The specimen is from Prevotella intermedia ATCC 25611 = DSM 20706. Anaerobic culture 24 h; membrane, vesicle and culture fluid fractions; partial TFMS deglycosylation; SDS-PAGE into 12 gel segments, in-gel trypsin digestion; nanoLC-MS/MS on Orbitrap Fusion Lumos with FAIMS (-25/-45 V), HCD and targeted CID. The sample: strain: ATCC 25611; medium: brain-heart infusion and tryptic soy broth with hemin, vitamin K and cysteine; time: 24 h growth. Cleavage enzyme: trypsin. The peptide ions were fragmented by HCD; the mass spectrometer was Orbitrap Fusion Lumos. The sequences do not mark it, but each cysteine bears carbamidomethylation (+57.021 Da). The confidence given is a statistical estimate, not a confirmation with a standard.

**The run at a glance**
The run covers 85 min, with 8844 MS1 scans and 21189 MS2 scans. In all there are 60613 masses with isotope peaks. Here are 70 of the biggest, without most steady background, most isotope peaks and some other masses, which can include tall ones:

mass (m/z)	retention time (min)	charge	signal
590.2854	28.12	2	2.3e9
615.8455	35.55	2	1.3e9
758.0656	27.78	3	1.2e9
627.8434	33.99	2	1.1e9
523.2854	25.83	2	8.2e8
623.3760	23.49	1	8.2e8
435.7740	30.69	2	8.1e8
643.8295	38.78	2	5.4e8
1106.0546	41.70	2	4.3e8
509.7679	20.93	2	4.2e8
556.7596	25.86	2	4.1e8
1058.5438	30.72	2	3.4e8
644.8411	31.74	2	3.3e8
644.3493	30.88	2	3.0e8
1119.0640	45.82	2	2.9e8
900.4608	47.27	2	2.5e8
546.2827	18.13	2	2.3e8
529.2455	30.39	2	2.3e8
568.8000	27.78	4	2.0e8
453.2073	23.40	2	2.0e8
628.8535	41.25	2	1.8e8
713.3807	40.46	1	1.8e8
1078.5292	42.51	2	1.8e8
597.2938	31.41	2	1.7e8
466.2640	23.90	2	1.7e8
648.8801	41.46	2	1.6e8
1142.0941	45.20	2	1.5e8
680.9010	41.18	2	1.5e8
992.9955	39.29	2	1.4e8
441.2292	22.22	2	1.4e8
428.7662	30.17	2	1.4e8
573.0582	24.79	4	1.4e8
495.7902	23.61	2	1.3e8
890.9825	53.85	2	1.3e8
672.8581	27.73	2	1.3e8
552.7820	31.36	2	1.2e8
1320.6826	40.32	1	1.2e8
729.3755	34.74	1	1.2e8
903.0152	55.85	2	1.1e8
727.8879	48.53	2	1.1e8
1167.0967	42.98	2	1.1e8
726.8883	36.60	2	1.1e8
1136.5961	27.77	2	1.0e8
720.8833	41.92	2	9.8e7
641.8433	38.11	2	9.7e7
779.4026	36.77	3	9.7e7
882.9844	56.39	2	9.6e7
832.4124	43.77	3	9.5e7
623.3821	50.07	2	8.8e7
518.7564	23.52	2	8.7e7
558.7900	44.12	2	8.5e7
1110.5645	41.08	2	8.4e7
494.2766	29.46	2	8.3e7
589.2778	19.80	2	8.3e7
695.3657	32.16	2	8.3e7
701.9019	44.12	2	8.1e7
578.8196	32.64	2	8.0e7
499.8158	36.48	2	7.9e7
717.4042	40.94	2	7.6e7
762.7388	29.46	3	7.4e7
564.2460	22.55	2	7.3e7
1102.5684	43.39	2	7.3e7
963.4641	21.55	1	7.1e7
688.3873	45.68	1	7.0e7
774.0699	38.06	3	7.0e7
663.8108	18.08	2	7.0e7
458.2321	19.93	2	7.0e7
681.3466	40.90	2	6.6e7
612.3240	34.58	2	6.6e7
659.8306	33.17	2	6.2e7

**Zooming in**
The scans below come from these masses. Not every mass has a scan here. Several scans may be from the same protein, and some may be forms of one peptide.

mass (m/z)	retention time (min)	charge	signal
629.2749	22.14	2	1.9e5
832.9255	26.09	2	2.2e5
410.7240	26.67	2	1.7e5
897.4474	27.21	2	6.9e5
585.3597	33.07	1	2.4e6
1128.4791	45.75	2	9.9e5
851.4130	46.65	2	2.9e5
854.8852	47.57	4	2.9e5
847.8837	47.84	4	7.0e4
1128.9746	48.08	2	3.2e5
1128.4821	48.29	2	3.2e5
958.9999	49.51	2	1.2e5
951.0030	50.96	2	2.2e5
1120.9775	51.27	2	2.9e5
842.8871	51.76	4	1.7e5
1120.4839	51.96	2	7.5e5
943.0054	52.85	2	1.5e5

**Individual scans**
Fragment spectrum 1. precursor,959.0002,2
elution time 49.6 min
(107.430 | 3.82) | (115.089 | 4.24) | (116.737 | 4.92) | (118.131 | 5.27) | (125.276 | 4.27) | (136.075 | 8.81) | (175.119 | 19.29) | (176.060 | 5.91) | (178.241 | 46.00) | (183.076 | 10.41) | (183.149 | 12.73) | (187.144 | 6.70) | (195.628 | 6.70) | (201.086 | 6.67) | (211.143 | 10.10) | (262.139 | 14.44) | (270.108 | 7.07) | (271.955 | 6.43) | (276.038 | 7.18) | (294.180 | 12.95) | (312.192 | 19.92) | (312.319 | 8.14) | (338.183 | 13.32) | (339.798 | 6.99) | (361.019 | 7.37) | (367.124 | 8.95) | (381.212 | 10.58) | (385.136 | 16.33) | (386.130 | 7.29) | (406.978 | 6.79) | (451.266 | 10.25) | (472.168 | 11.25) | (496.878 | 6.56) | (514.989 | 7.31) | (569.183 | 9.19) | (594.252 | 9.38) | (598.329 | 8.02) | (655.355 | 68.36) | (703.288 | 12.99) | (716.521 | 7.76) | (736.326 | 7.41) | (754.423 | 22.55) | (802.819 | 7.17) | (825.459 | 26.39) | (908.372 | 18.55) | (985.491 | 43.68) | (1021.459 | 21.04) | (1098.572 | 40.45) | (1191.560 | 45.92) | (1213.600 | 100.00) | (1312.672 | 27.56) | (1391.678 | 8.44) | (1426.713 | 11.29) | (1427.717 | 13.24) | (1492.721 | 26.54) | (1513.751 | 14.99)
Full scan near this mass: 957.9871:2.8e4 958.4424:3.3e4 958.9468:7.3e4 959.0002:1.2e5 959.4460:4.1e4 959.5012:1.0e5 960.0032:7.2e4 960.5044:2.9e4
Explained peaks:
262.139	y2
594.252	y5
736.326	y7
908.372	y9
1021.459	y10
1191.560	y12
1391.678	y14
1492.721	y15
312.192	b3
294.180	b3-H2O
187.144	a2
Top candidate: LTPITSIGIIGDAAGGW(+31.99)DK (0.85)

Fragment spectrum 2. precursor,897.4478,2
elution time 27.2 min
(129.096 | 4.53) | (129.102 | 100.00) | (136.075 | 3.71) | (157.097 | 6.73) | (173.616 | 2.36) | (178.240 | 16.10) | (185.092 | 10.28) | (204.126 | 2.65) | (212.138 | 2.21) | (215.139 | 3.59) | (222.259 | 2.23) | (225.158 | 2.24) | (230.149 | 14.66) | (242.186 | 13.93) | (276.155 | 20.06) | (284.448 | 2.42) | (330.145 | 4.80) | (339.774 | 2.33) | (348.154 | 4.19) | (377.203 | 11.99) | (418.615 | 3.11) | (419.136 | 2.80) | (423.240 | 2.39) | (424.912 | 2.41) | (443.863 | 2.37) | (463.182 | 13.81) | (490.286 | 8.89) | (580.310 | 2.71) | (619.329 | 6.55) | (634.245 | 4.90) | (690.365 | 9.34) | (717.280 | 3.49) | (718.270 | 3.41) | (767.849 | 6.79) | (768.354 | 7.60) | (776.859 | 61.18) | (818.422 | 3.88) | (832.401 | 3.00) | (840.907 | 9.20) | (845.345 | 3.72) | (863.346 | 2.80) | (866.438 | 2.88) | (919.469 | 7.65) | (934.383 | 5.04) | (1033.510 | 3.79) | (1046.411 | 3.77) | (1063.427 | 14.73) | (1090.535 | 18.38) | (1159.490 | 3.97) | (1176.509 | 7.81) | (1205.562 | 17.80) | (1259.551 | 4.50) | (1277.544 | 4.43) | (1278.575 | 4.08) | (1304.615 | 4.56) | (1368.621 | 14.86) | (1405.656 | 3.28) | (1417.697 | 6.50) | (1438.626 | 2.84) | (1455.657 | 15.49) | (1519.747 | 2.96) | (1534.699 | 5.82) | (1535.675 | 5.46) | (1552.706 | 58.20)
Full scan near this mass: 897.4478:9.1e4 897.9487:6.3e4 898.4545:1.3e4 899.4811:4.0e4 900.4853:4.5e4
Explained peaks:
276.155	y2
377.203	y3
490.286	y4
619.329	y5
690.365	y6
818.422	y7
919.469	y8
1033.510	y9
1090.535	y10
1205.562	y11
1368.621	y12
1455.657	y13
1552.706	y14
776.859	y14^2
840.907	y15^2
242.186	b2
1304.615	b12
1417.697	b13
1438.626	y13-NH3
1534.699	y14-H2O
1535.675	y14-NH3
767.849	y14-H2O^2
225.158	b2-NH3
157.097	int(PS-CO)
185.092	int(PS)
212.138	int(TK-H2O)
215.139	int(LT)
230.149	int(TK)
330.145	int(PSY-H2O)
348.154	int(PSY)
463.182	int(PSYD)
634.245	int(PSYDGN)
136.075	Imm-Y
768.354	y14-H2O^2 iso1
Top candidate: LKPSYDGNTQAELTKE (0.99)

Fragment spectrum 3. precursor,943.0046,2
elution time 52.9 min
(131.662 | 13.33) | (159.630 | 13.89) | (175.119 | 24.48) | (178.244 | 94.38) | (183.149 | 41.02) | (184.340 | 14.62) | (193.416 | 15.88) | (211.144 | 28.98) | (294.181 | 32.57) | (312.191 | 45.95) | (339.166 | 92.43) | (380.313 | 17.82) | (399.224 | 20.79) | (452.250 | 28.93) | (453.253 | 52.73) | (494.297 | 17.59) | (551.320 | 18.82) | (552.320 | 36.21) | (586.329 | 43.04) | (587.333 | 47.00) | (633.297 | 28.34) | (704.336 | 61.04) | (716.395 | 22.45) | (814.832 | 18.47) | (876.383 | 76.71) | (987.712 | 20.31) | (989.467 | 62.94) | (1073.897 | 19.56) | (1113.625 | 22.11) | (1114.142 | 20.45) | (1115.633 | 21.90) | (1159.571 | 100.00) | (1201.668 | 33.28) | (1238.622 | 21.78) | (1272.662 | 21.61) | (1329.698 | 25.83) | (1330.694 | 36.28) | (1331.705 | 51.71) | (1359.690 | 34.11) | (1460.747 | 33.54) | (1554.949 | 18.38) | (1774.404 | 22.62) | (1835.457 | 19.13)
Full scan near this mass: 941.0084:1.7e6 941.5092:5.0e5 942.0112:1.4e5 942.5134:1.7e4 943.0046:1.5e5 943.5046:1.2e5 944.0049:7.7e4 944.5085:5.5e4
Against scan 1, this peptide measures about 31.99 Da lighter. Recurring here: scan 1's b3. Moved by the same mass: that scan's y7 to 704.336, y9 to 876.383, y10 to 989.467, y12 to 1159.571, y14 to 1359.690.
Explained peaks:
633.297	y6
704.336	y7
876.383	y9
989.467	y10
1159.571	y12
1272.662	y13
1359.690	y14
1460.747	y15
312.191	b3
294.181	b3-H2O
399.224	int(PITS)
Top candidate: LTPITSIGIIGDAAGGWDK (0.98)

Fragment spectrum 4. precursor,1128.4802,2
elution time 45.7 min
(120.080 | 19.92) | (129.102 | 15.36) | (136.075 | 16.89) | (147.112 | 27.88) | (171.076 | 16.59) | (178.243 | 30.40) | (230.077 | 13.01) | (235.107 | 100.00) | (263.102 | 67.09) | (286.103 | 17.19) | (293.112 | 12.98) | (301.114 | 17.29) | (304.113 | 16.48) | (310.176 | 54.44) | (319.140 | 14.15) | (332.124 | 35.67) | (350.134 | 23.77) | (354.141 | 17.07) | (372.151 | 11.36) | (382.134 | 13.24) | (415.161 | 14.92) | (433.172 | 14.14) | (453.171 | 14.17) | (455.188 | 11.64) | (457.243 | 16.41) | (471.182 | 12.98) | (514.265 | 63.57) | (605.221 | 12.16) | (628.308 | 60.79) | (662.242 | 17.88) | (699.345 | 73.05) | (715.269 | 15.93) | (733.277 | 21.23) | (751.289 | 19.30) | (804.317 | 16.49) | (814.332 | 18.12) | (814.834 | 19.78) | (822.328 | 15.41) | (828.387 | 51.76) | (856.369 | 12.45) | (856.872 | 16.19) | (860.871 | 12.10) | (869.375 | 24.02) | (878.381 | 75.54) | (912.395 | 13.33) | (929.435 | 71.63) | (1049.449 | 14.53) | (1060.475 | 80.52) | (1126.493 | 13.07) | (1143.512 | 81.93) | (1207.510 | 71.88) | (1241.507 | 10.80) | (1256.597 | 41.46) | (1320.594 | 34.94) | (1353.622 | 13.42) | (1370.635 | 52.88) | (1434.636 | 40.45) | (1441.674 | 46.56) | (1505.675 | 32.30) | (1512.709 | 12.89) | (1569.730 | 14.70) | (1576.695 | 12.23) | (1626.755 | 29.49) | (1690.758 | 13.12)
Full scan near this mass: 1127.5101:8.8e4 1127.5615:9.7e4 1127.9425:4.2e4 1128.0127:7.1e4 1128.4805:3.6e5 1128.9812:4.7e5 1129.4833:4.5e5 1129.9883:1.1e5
Explained peaks:
147.112	y1
310.176	y2
457.243	y3
514.265	y4
628.308	y5
699.345	y6
828.387	y7
929.435	y8
1060.475	y9
1207.510	y10
1320.594	y11
1434.636	y12
1505.675	y13
1690.758	y16
263.102	b2
350.134	b3
751.289	b8
822.328	b9
1049.449	b11
129.102	y1-H2O
1143.512	y10-CH4SO
1256.597	y11-CH4SO
1370.635	y12-CH4SO
1441.674	y13-CH4SO
1512.709	y14-CH4SO
1569.730	y15-CH4SO
1626.755	y16-CH4SO
332.124	b3-H2O
433.172	b4-H2O
605.221	b6-H2O
662.242	b7-H2O
733.277	b8-H2O
804.317	b9-H2O
235.107	a2
230.077	int(DGG)
286.103	int(STD-H2O)
301.114	int(DGGA)
304.113	int(STD)
319.140	int(NGF)
372.151	int(EANG)
120.080	Imm-F
136.075	Imm-Y
Top candidate: DFSTDGGAANIM(+15.99)MTEANGFYK (0.95)

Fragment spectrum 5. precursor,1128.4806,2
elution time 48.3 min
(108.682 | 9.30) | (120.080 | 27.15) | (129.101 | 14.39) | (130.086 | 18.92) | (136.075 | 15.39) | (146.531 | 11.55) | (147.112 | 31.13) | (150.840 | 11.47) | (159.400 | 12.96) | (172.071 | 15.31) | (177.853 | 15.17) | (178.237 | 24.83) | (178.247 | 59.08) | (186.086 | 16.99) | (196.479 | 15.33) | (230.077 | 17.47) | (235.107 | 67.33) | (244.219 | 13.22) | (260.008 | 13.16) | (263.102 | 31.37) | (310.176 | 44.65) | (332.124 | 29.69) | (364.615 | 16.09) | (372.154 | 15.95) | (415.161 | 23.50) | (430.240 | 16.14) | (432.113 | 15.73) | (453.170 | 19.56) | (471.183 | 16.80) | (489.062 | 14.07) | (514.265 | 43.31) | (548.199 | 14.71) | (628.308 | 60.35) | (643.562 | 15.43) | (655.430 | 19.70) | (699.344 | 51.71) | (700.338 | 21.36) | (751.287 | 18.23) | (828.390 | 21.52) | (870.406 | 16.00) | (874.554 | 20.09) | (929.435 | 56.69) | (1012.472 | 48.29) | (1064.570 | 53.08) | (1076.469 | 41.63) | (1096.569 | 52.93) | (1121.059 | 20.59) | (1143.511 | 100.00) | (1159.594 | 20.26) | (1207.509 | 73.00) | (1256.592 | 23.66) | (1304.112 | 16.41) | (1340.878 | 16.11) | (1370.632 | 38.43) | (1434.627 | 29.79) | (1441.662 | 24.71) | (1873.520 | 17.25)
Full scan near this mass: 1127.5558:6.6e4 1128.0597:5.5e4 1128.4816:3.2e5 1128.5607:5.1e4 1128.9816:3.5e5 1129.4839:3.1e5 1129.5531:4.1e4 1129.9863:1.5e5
The same precursor as scan 4, but 3 min later. A modification may sit on another residue here, which would move the fragments between the two sites. The peaks in common include that scan's y2, y4, y5, y6, y7, y8, y10 and y12.
Explained peaks:
147.112	y1
310.176	y2
514.265	y4
628.308	y5
699.344	y6
828.390	y7
929.435	y8
1076.469	y9
1207.509	y10
1434.627	y12
263.102	b2
751.287	b8
129.101	y1-H2O
130.086	y1-NH3
1012.472	y9-CH4SO
1143.511	y10-CH4SO
1256.592	y11-CH4SO
1370.632	y12-CH4SO
332.124	b3-H2O
548.199	b5-H2O
235.107	a2
172.071	int(NG)
186.086	int(AN)
230.077	int(DGG)
372.154	int(EANG)
120.080	Imm-F
136.075	Imm-Y
Top candidate: DFSTDGGAANIMM(+15.99)TEANGFYK (0.95)

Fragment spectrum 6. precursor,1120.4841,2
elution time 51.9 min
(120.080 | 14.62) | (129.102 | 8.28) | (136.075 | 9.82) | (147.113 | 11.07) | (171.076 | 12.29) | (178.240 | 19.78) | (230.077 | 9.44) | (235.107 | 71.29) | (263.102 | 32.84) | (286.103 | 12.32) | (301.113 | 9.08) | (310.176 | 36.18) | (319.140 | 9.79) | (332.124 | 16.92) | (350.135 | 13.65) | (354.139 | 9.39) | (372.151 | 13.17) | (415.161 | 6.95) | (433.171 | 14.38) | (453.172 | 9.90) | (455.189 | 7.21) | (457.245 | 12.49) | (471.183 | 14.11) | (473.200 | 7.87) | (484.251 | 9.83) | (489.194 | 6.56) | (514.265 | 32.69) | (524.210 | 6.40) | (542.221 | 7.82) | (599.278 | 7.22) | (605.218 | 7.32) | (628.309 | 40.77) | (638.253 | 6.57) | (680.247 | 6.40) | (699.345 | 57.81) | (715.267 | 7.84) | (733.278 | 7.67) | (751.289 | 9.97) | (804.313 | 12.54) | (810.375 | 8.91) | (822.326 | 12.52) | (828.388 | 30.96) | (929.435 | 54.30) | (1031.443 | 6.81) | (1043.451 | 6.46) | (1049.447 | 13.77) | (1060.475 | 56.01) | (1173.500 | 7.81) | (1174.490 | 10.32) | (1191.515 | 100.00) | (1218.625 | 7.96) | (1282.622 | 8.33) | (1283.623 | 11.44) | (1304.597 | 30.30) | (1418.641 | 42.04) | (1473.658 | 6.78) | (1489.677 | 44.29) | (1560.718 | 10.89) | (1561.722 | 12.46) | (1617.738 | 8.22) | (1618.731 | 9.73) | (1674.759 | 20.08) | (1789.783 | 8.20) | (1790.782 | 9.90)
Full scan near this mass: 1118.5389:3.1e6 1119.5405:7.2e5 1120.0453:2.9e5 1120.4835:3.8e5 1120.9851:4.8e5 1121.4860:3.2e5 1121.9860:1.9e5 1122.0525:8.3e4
Relative to scan 4, this peptide measures about 15.99 Da lighter. Shared peaks include that scan's y2, y3, y4, y5, y6, y7, y8 and y9. Shifted by that mass: that scan's y10 to 1191.515, y11 to 1304.597, y12 to 1418.641, y13 to 1489.677, y16 to 1674.759.
Explained peaks:
147.113	y1
310.176	y2
457.245	y3
514.265	y4
628.309	y5
699.345	y6
828.388	y7
929.435	y8
1060.475	y9
1191.515	y10
1304.597	y11
1418.641	y12
1489.677	y13
1560.718	y14
1617.738	y15
1674.759	y16
1789.783	y17
263.102	b2
350.135	b3
680.247	b7
751.289	b8
822.326	b9
1049.447	b11
129.102	y1-H2O
810.375	y7-H2O
1043.451	y9-NH3
1173.500	y10-H2O
1174.490	y10-NH3
332.124	b3-H2O
433.171	b4-H2O
605.218	b6-H2O
733.278	b8-H2O
804.313	b9-H2O
1031.443	b11-H2O
235.107	a2
230.077	int(DGG)
301.113	int(DGGA)
319.140	int(NGF)
372.151	int(EANG)
120.080	Imm-F
136.075	Imm-Y
1561.722	y14 iso1
1618.731	y15 iso1
1790.782	y17 iso1
Top candidate: DFSTDGGAANIMMTEANGFYK (0.99)

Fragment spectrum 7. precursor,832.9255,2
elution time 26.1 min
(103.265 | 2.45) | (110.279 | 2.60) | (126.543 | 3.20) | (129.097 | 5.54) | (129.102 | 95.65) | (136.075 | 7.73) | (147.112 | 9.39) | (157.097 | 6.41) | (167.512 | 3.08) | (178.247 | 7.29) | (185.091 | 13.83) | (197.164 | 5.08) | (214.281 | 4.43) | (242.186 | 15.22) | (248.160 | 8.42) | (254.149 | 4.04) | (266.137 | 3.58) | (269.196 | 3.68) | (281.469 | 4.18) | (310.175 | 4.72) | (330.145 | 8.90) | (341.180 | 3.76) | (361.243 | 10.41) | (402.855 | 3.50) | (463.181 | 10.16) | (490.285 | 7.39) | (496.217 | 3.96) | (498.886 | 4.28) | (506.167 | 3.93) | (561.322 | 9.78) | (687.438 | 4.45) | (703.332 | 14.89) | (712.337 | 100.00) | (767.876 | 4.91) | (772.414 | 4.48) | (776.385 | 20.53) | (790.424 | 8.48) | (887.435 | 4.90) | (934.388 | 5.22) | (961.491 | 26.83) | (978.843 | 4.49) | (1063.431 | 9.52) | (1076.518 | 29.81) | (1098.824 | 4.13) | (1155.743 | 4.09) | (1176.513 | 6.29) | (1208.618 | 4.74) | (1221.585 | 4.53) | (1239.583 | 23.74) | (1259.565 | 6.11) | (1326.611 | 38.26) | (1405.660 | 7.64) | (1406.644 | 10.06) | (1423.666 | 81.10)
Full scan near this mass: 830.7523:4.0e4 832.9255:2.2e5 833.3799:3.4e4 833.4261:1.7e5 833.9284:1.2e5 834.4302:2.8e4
Compared with scan 2, this peptide measures about 129.04 Da lighter. Recurring here: that scan's b2. Moved by the same mass: that scan's y2 to 147.112 (y1 here), y3 to 248.160 (y2 here), y4 to 361.243 (y3 here), y5 to 490.285 (y4 here), y6 to 561.322 (y5 here).
Explained peaks:
147.112	y1
248.160	y2
361.243	y3
490.285	y4
561.322	y5
790.424	y7
961.491	y9
1076.518	y10
1239.583	y11
1326.611	y12
1423.666	y13
712.337	y13^2
776.385	y14^2
242.186	b2
129.102	y1-H2O
772.414	y7-H2O
1405.660	y13-H2O
1406.644	y13-NH3
703.332	y13-H2O^2
767.876	y14-NH3^2
157.097	int(PS-CO)
185.091	int(PS)
463.181	int(PSYD)
136.075	Imm-Y
Top candidate: LKPSYDGNTQAELTK (0.99)

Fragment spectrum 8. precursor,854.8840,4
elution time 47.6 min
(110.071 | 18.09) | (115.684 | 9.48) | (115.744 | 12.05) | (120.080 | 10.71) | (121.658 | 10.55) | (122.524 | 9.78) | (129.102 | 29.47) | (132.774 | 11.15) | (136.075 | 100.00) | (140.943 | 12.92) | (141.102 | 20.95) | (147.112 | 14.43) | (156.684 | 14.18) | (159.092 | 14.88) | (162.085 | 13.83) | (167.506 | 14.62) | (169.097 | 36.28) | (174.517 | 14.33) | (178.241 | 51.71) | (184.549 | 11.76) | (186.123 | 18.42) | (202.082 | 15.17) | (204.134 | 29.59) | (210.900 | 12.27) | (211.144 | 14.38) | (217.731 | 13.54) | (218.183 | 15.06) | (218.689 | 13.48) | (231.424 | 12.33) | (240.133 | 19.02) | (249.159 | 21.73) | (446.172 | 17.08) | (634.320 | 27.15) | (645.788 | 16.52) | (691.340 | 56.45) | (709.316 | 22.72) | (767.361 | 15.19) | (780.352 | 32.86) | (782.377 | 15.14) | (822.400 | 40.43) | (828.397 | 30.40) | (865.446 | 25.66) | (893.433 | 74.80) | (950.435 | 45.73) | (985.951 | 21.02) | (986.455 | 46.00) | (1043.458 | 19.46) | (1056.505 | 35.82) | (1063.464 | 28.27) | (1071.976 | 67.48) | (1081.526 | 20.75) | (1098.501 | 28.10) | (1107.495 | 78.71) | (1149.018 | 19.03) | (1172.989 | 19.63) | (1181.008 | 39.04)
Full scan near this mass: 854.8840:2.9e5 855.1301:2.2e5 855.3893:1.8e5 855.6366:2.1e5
Explained peaks:
147.112	y1
204.134	y2
634.320	y6
691.340	y7
828.397	y8
950.435	y17^2
985.951	y18^2
1043.458	y19^2
1071.976	y20^2
1107.495	y21^2
1181.008	y22^2
169.097	b2
240.133	b3
780.352	b7
893.433	b8
1056.505	b9
129.102	y1-H2O
186.123	y2-H2O
1063.464	y20-NH3^2
1149.018	y22-CH4SO^2
141.102	a2
865.446	a8
202.082	int(NS)
709.316	int(PAFTEY)
110.071	Imm-H
120.080	Imm-F
136.075	Imm-Y
159.092	Imm-W
986.455	y18^2 iso1
Top candidate: APAFTEYLYM(+15.99)AGDANSW(+31.99)SHSDILHGPAFDGK (0.75)

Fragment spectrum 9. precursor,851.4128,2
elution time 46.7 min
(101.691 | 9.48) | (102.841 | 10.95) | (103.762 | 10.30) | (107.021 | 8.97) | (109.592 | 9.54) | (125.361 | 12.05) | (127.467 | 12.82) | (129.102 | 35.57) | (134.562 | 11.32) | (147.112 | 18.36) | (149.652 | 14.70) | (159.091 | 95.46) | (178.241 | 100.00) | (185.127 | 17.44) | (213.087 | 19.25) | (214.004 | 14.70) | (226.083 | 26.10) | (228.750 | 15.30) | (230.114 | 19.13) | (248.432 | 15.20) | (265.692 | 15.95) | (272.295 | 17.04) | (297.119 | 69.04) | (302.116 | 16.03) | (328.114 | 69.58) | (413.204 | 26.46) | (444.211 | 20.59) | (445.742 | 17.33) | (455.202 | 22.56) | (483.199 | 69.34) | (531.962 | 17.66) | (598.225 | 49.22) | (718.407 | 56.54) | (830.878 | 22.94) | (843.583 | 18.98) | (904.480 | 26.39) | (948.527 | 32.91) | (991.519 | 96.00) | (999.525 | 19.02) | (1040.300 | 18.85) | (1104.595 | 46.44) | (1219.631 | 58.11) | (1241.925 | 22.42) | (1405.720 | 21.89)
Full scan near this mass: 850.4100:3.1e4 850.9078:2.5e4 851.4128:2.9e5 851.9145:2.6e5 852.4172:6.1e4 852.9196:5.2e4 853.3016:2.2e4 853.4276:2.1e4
Explained peaks:
147.112	y1
718.407	y7
904.480	y8
991.519	y9
1104.595	y10
1219.631	y11
1405.720	y12
226.083	b3
297.119	b4
483.199	b5
598.225	b6
129.102	y1-H2O
455.202	a5
302.116	int(WD)
159.091	Imm-W
Top candidate: AN(-17.03)GAWDISWGGTDLKK (0.70)

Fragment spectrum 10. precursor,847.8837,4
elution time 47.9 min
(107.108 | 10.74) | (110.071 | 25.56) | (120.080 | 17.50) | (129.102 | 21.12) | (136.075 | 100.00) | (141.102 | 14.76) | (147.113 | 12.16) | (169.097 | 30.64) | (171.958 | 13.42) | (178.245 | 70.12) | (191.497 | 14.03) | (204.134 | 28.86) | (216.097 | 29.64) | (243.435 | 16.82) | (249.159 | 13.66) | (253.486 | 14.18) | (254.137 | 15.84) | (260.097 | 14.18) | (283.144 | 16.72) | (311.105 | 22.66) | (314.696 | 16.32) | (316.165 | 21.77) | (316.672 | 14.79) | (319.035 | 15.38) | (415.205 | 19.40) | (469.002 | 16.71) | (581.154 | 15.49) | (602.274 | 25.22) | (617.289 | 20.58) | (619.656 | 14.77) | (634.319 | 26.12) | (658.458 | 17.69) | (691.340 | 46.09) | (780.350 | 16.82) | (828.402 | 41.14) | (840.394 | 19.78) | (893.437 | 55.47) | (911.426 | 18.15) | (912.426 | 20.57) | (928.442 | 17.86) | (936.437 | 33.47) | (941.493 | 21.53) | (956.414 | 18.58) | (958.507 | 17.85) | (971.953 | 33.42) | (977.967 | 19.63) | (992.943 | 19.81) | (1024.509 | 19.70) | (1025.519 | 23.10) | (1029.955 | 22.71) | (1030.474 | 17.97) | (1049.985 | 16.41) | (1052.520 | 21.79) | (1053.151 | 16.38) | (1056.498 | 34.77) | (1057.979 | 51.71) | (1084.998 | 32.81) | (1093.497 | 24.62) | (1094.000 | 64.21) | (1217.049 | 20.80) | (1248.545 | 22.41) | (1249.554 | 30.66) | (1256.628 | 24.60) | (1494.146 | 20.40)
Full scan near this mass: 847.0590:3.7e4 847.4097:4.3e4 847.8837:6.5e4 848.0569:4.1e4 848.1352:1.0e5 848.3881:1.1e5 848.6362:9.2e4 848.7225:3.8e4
Explained peaks:
147.113	y1
204.134	y2
634.319	y6
691.340	y7
828.402	y8
1256.628	y12
936.437	y17^2
971.953	y18^2
1057.979	y20^2
1093.497	y21^2
1248.545	y23^2
169.097	b2
617.289	b6
780.350	b7
893.437	b8
1056.498	b9
129.102	y1-H2O
141.102	a2
311.105	int(YM(+15.99))
316.165	int(PAF)
110.071	Imm-H
120.080	Imm-F
136.075	Imm-Y
Top candidate: APAFTEYLYM(+15.99)AGDANSW(+3.99)SHSDILHGPAFDGK (0.80)

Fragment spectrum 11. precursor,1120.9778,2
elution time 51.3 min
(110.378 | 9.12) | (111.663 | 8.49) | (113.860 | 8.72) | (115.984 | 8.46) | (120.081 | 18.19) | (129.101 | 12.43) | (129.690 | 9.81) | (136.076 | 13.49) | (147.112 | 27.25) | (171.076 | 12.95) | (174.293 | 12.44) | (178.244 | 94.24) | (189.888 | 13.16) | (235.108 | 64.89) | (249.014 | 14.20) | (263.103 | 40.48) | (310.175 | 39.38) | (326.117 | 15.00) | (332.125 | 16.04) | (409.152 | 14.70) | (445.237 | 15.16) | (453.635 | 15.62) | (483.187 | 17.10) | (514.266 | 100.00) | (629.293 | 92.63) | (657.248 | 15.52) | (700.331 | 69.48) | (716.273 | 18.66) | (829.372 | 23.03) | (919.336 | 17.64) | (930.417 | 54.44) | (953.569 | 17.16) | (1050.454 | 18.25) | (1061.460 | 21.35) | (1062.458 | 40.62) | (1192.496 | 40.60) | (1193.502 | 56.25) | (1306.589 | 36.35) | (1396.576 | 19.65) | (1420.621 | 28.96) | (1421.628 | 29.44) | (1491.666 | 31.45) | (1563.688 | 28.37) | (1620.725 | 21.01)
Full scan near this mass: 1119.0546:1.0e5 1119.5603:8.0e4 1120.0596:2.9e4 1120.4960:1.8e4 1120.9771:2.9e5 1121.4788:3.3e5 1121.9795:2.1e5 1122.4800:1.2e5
Compared with scan 6, the neutral mass is about 0.99 Da heavier. Shared peaks include scan 6's b2, y1, y2 and y4. Moved by the same mass: scan 6's y5 to 629.293, y6 to 700.331, y7 to 829.372, y8 to 930.417, y9 to 1061.460.
Explained peaks:
147.112	y1
310.175	y2
514.266	y4
629.293	y5
700.331	y6
829.372	y7
930.417	y8
1061.460	y9
1192.496	y10
263.103	b2
129.101	y1-H2O
332.125	b3-H2O
919.336	b10-NH3
235.108	a2
483.187	int(N(+0.98)GFY)
120.081	Imm-F
136.076	Imm-Y
1193.502	y10 iso1
Top candidate: DFSTDGGAANIMMTEAN(+0.98)GFYK (0.99)

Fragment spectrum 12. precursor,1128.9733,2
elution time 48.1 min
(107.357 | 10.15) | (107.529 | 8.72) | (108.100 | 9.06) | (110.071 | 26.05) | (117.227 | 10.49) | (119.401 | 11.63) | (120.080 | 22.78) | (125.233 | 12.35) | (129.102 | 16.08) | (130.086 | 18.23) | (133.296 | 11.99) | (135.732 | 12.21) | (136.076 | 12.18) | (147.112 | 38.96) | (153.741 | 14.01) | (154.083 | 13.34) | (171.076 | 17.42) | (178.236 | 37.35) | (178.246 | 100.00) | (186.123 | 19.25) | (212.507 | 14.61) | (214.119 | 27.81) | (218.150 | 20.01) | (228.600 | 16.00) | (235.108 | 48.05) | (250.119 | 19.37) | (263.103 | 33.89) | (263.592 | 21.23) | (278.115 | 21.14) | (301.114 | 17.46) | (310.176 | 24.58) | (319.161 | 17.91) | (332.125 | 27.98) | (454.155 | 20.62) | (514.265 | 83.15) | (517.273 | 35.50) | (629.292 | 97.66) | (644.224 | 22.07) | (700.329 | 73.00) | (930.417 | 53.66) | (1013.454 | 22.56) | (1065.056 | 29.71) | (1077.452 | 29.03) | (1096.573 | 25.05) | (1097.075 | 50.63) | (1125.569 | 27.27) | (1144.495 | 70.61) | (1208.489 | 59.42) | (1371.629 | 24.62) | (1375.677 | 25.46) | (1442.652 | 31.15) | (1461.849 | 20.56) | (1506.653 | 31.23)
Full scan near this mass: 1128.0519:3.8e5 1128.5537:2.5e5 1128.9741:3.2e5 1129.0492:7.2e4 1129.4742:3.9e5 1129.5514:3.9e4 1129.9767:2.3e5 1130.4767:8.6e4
Against scan 5, the neutral mass is about 0.99 Da heavier. Shared peaks include that scan's b2, y1, y2 and y4. Shifted by that mass: scan 5's y5 to 629.292, y6 to 700.329, y8 to 930.417, y9 to 1077.452, y10 to 1208.489.
Explained peaks:
147.112	y1
310.176	y2
514.265	y4
629.292	y5
700.329	y6
930.417	y8
1077.452	y9
1208.489	y10
1506.653	y13
263.103	b2
129.102	y1-H2O
130.086	y1-NH3
1013.454	y9-CH4SO
1144.495	y10-CH4SO
1371.629	y12-CH4SO
1442.652	y13-CH4SO
332.125	b3-H2O
235.108	a2
301.114	int(DGGA)
120.080	Imm-F
136.076	Imm-Y
Top candidate: DFSTDGGAANIMM(+15.99)TEAN(+0.98)GFYK (0.95)

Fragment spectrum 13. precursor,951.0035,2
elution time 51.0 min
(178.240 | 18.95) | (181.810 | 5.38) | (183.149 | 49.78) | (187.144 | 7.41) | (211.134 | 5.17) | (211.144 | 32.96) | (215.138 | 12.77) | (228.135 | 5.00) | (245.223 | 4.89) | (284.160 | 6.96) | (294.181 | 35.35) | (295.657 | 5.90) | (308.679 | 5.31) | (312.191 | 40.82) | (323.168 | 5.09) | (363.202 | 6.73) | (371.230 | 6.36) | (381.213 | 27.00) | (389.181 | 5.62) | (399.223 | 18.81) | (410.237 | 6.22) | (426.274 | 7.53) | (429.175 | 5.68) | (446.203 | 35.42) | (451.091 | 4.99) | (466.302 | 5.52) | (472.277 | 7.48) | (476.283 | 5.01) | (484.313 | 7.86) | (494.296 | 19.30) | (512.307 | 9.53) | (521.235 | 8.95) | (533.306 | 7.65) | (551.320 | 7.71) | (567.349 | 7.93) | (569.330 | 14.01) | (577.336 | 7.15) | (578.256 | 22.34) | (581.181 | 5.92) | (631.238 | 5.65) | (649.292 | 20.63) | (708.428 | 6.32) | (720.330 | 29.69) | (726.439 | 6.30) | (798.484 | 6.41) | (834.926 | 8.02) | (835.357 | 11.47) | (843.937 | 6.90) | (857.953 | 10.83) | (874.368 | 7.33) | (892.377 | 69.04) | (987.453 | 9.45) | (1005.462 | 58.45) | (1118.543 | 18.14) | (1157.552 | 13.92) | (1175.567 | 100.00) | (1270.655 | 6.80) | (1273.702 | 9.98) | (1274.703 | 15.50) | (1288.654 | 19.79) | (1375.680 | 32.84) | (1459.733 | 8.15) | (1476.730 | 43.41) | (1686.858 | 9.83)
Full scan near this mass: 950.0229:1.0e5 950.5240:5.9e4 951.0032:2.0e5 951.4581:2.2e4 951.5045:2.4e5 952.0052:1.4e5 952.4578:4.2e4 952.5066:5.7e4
Relative to scan 3, the neutral mass is about 16.00 Da heavier. The peaks in common include that scan's b3. Moved by the same mass: that scan's y6 to 649.292, y7 to 720.330, y9 to 892.377, y10 to 1005.462, y12 to 1175.567.
Explained peaks:
521.235	y4
578.256	y5
649.292	y6
720.330	y7
835.357	y8
892.377	y9
1005.462	y10
1118.543	y11
1175.567	y12
1288.654	y13
1375.680	y14
1476.730	y15
1686.858	y17
843.937	y17^2
215.138	b2
312.191	b3
726.439	b7
446.203	y3-H2O
874.368	y9-H2O
987.453	y10-H2O
1157.552	y12-H2O
834.926	y17-H2O^2
294.181	b3-H2O
708.428	b7-H2O
187.144	a2
183.149	int(PI-CO)
211.144	int(PI)
371.230	int(SIGI)
399.223	int(PITS)
512.307	int(PITSI)
569.330	int(PITSIG)
Top candidate: LTPITSIGIIGDAAGGW(+15.99)DK (0.70)

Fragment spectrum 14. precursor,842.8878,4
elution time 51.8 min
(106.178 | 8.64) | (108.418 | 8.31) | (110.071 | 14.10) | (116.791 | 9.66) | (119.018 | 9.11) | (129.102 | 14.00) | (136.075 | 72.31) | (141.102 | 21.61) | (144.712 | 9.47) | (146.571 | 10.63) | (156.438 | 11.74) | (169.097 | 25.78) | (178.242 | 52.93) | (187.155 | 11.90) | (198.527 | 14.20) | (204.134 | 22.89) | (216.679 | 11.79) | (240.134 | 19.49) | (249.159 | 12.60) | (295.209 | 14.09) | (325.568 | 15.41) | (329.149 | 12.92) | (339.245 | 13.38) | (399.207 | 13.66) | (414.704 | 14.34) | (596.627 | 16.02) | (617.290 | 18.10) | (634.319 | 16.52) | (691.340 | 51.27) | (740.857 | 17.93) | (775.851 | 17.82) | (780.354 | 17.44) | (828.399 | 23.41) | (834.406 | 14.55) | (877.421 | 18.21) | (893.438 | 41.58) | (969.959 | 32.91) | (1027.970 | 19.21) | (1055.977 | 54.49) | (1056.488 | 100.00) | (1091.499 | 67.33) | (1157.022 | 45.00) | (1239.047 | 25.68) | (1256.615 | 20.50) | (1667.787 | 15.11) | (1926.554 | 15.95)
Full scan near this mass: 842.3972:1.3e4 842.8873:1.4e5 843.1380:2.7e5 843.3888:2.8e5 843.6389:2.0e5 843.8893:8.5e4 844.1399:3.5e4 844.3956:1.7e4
Explained peaks:
204.134	y2
634.319	y6
691.340	y7
828.399	y8
414.704	y8^2
1256.615	y12
740.857	y14^2
877.421	y16^2
969.959	y18^2
1055.977	y20^2
1091.499	y21^2
1157.022	y22^2
169.097	b2
240.134	b3
617.290	b6
780.354	b7
893.438	b8
1056.488	b9
129.102	y1-H2O
141.102	a2
110.071	Imm-H
136.075	Imm-Y
Top candidate: APAFTEYLYMAGDANSWSHSDILHGPAFDGK (0.99)

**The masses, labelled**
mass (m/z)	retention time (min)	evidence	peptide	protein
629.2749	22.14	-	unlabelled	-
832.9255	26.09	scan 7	LKPSYDGNTQAELTK	Outer membrane protein SusF N-terminal domain-containing protein (A0A2G9IGI4)
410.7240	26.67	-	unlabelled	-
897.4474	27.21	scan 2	LKPSYDGNTQAELTKE	Outer membrane protein SusF N-terminal domain-containing protein (A0A2G9IGI4)
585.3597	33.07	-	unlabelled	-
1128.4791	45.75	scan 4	DFSTDGGAANIM(+15.99)MTEANGFYK	Outer membrane protein SusF N-terminal domain-containing protein (A0A2G9IGI4)
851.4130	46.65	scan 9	AN(-17.03)GAWDISWGGTDLKK (uncertain)	Outer membrane protein SusF N-terminal domain-containing protein (A0A2G9IGI4), if the peptide is right
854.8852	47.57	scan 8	APAFTEYLYM(+15.99)AGDANSW(+31.99)SHSDILHGPAFDGK (uncertain)	Outer membrane protein SusF N-terminal domain-containing protein (A0A2G9IGI4), if the peptide is right
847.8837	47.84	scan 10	APAFTEYLYM(+15.99)AGDANSW(+3.99)SHSDILHGPAFDGK (uncertain)	Outer membrane protein SusF N-terminal domain-containing protein (A0A2G9IGI4), if the peptide is right
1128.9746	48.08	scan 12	DFSTDGGAANIMM(+15.99)TEAN(+0.98)GFYK	Outer membrane protein SusF N-terminal domain-containing protein (A0A2G9IGI4)
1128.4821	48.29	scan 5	DFSTDGGAANIMM(+15.99)TEANGFYK	Outer membrane protein SusF N-terminal domain-containing protein (A0A2G9IGI4)
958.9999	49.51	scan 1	LTPITSIGIIGDAAGGW(+31.99)DK	a variant or close relative of Outer membrane protein SusF N-terminal domain-containing protein (A0A2G9IGI4)
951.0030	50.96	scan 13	LTPITSIGIIGDAAGGW(+15.99)DK (uncertain)	a variant or close relative of Outer membrane protein SusF N-terminal domain-containing protein (A0A2G9IGI4), if the peptide is right
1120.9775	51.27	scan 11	DFSTDGGAANIMMTEAN(+0.98)GFYK	Outer membrane protein SusF N-terminal domain-containing protein (A0A2G9IGI4)
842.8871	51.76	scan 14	APAFTEYLYMAGDANSWSHSDILHGPAFDGK	Outer membrane protein SusF N-terminal domain-containing protein (A0A2G9IGI4)
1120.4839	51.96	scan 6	DFSTDGGAANIMMTEANGFYK	Outer membrane protein SusF N-terminal domain-containing protein (A0A2G9IGI4)
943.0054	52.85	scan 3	LTPITSIGIIGDAAGGWDK	a variant or close relative of Outer membrane protein SusF N-terminal domain-containing protein (A0A2G9IGI4)

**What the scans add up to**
- Scans 1, 2, 3, 4, 5, 6, 7, 11, 12 and 14: 5 peptides of Outer membrane protein SusF N-terminal domain-containing protein (CUC04_05490, A0A2G9IGI4) or of its close relatives. Scans 8, 9, 10 and 13 may belong here too.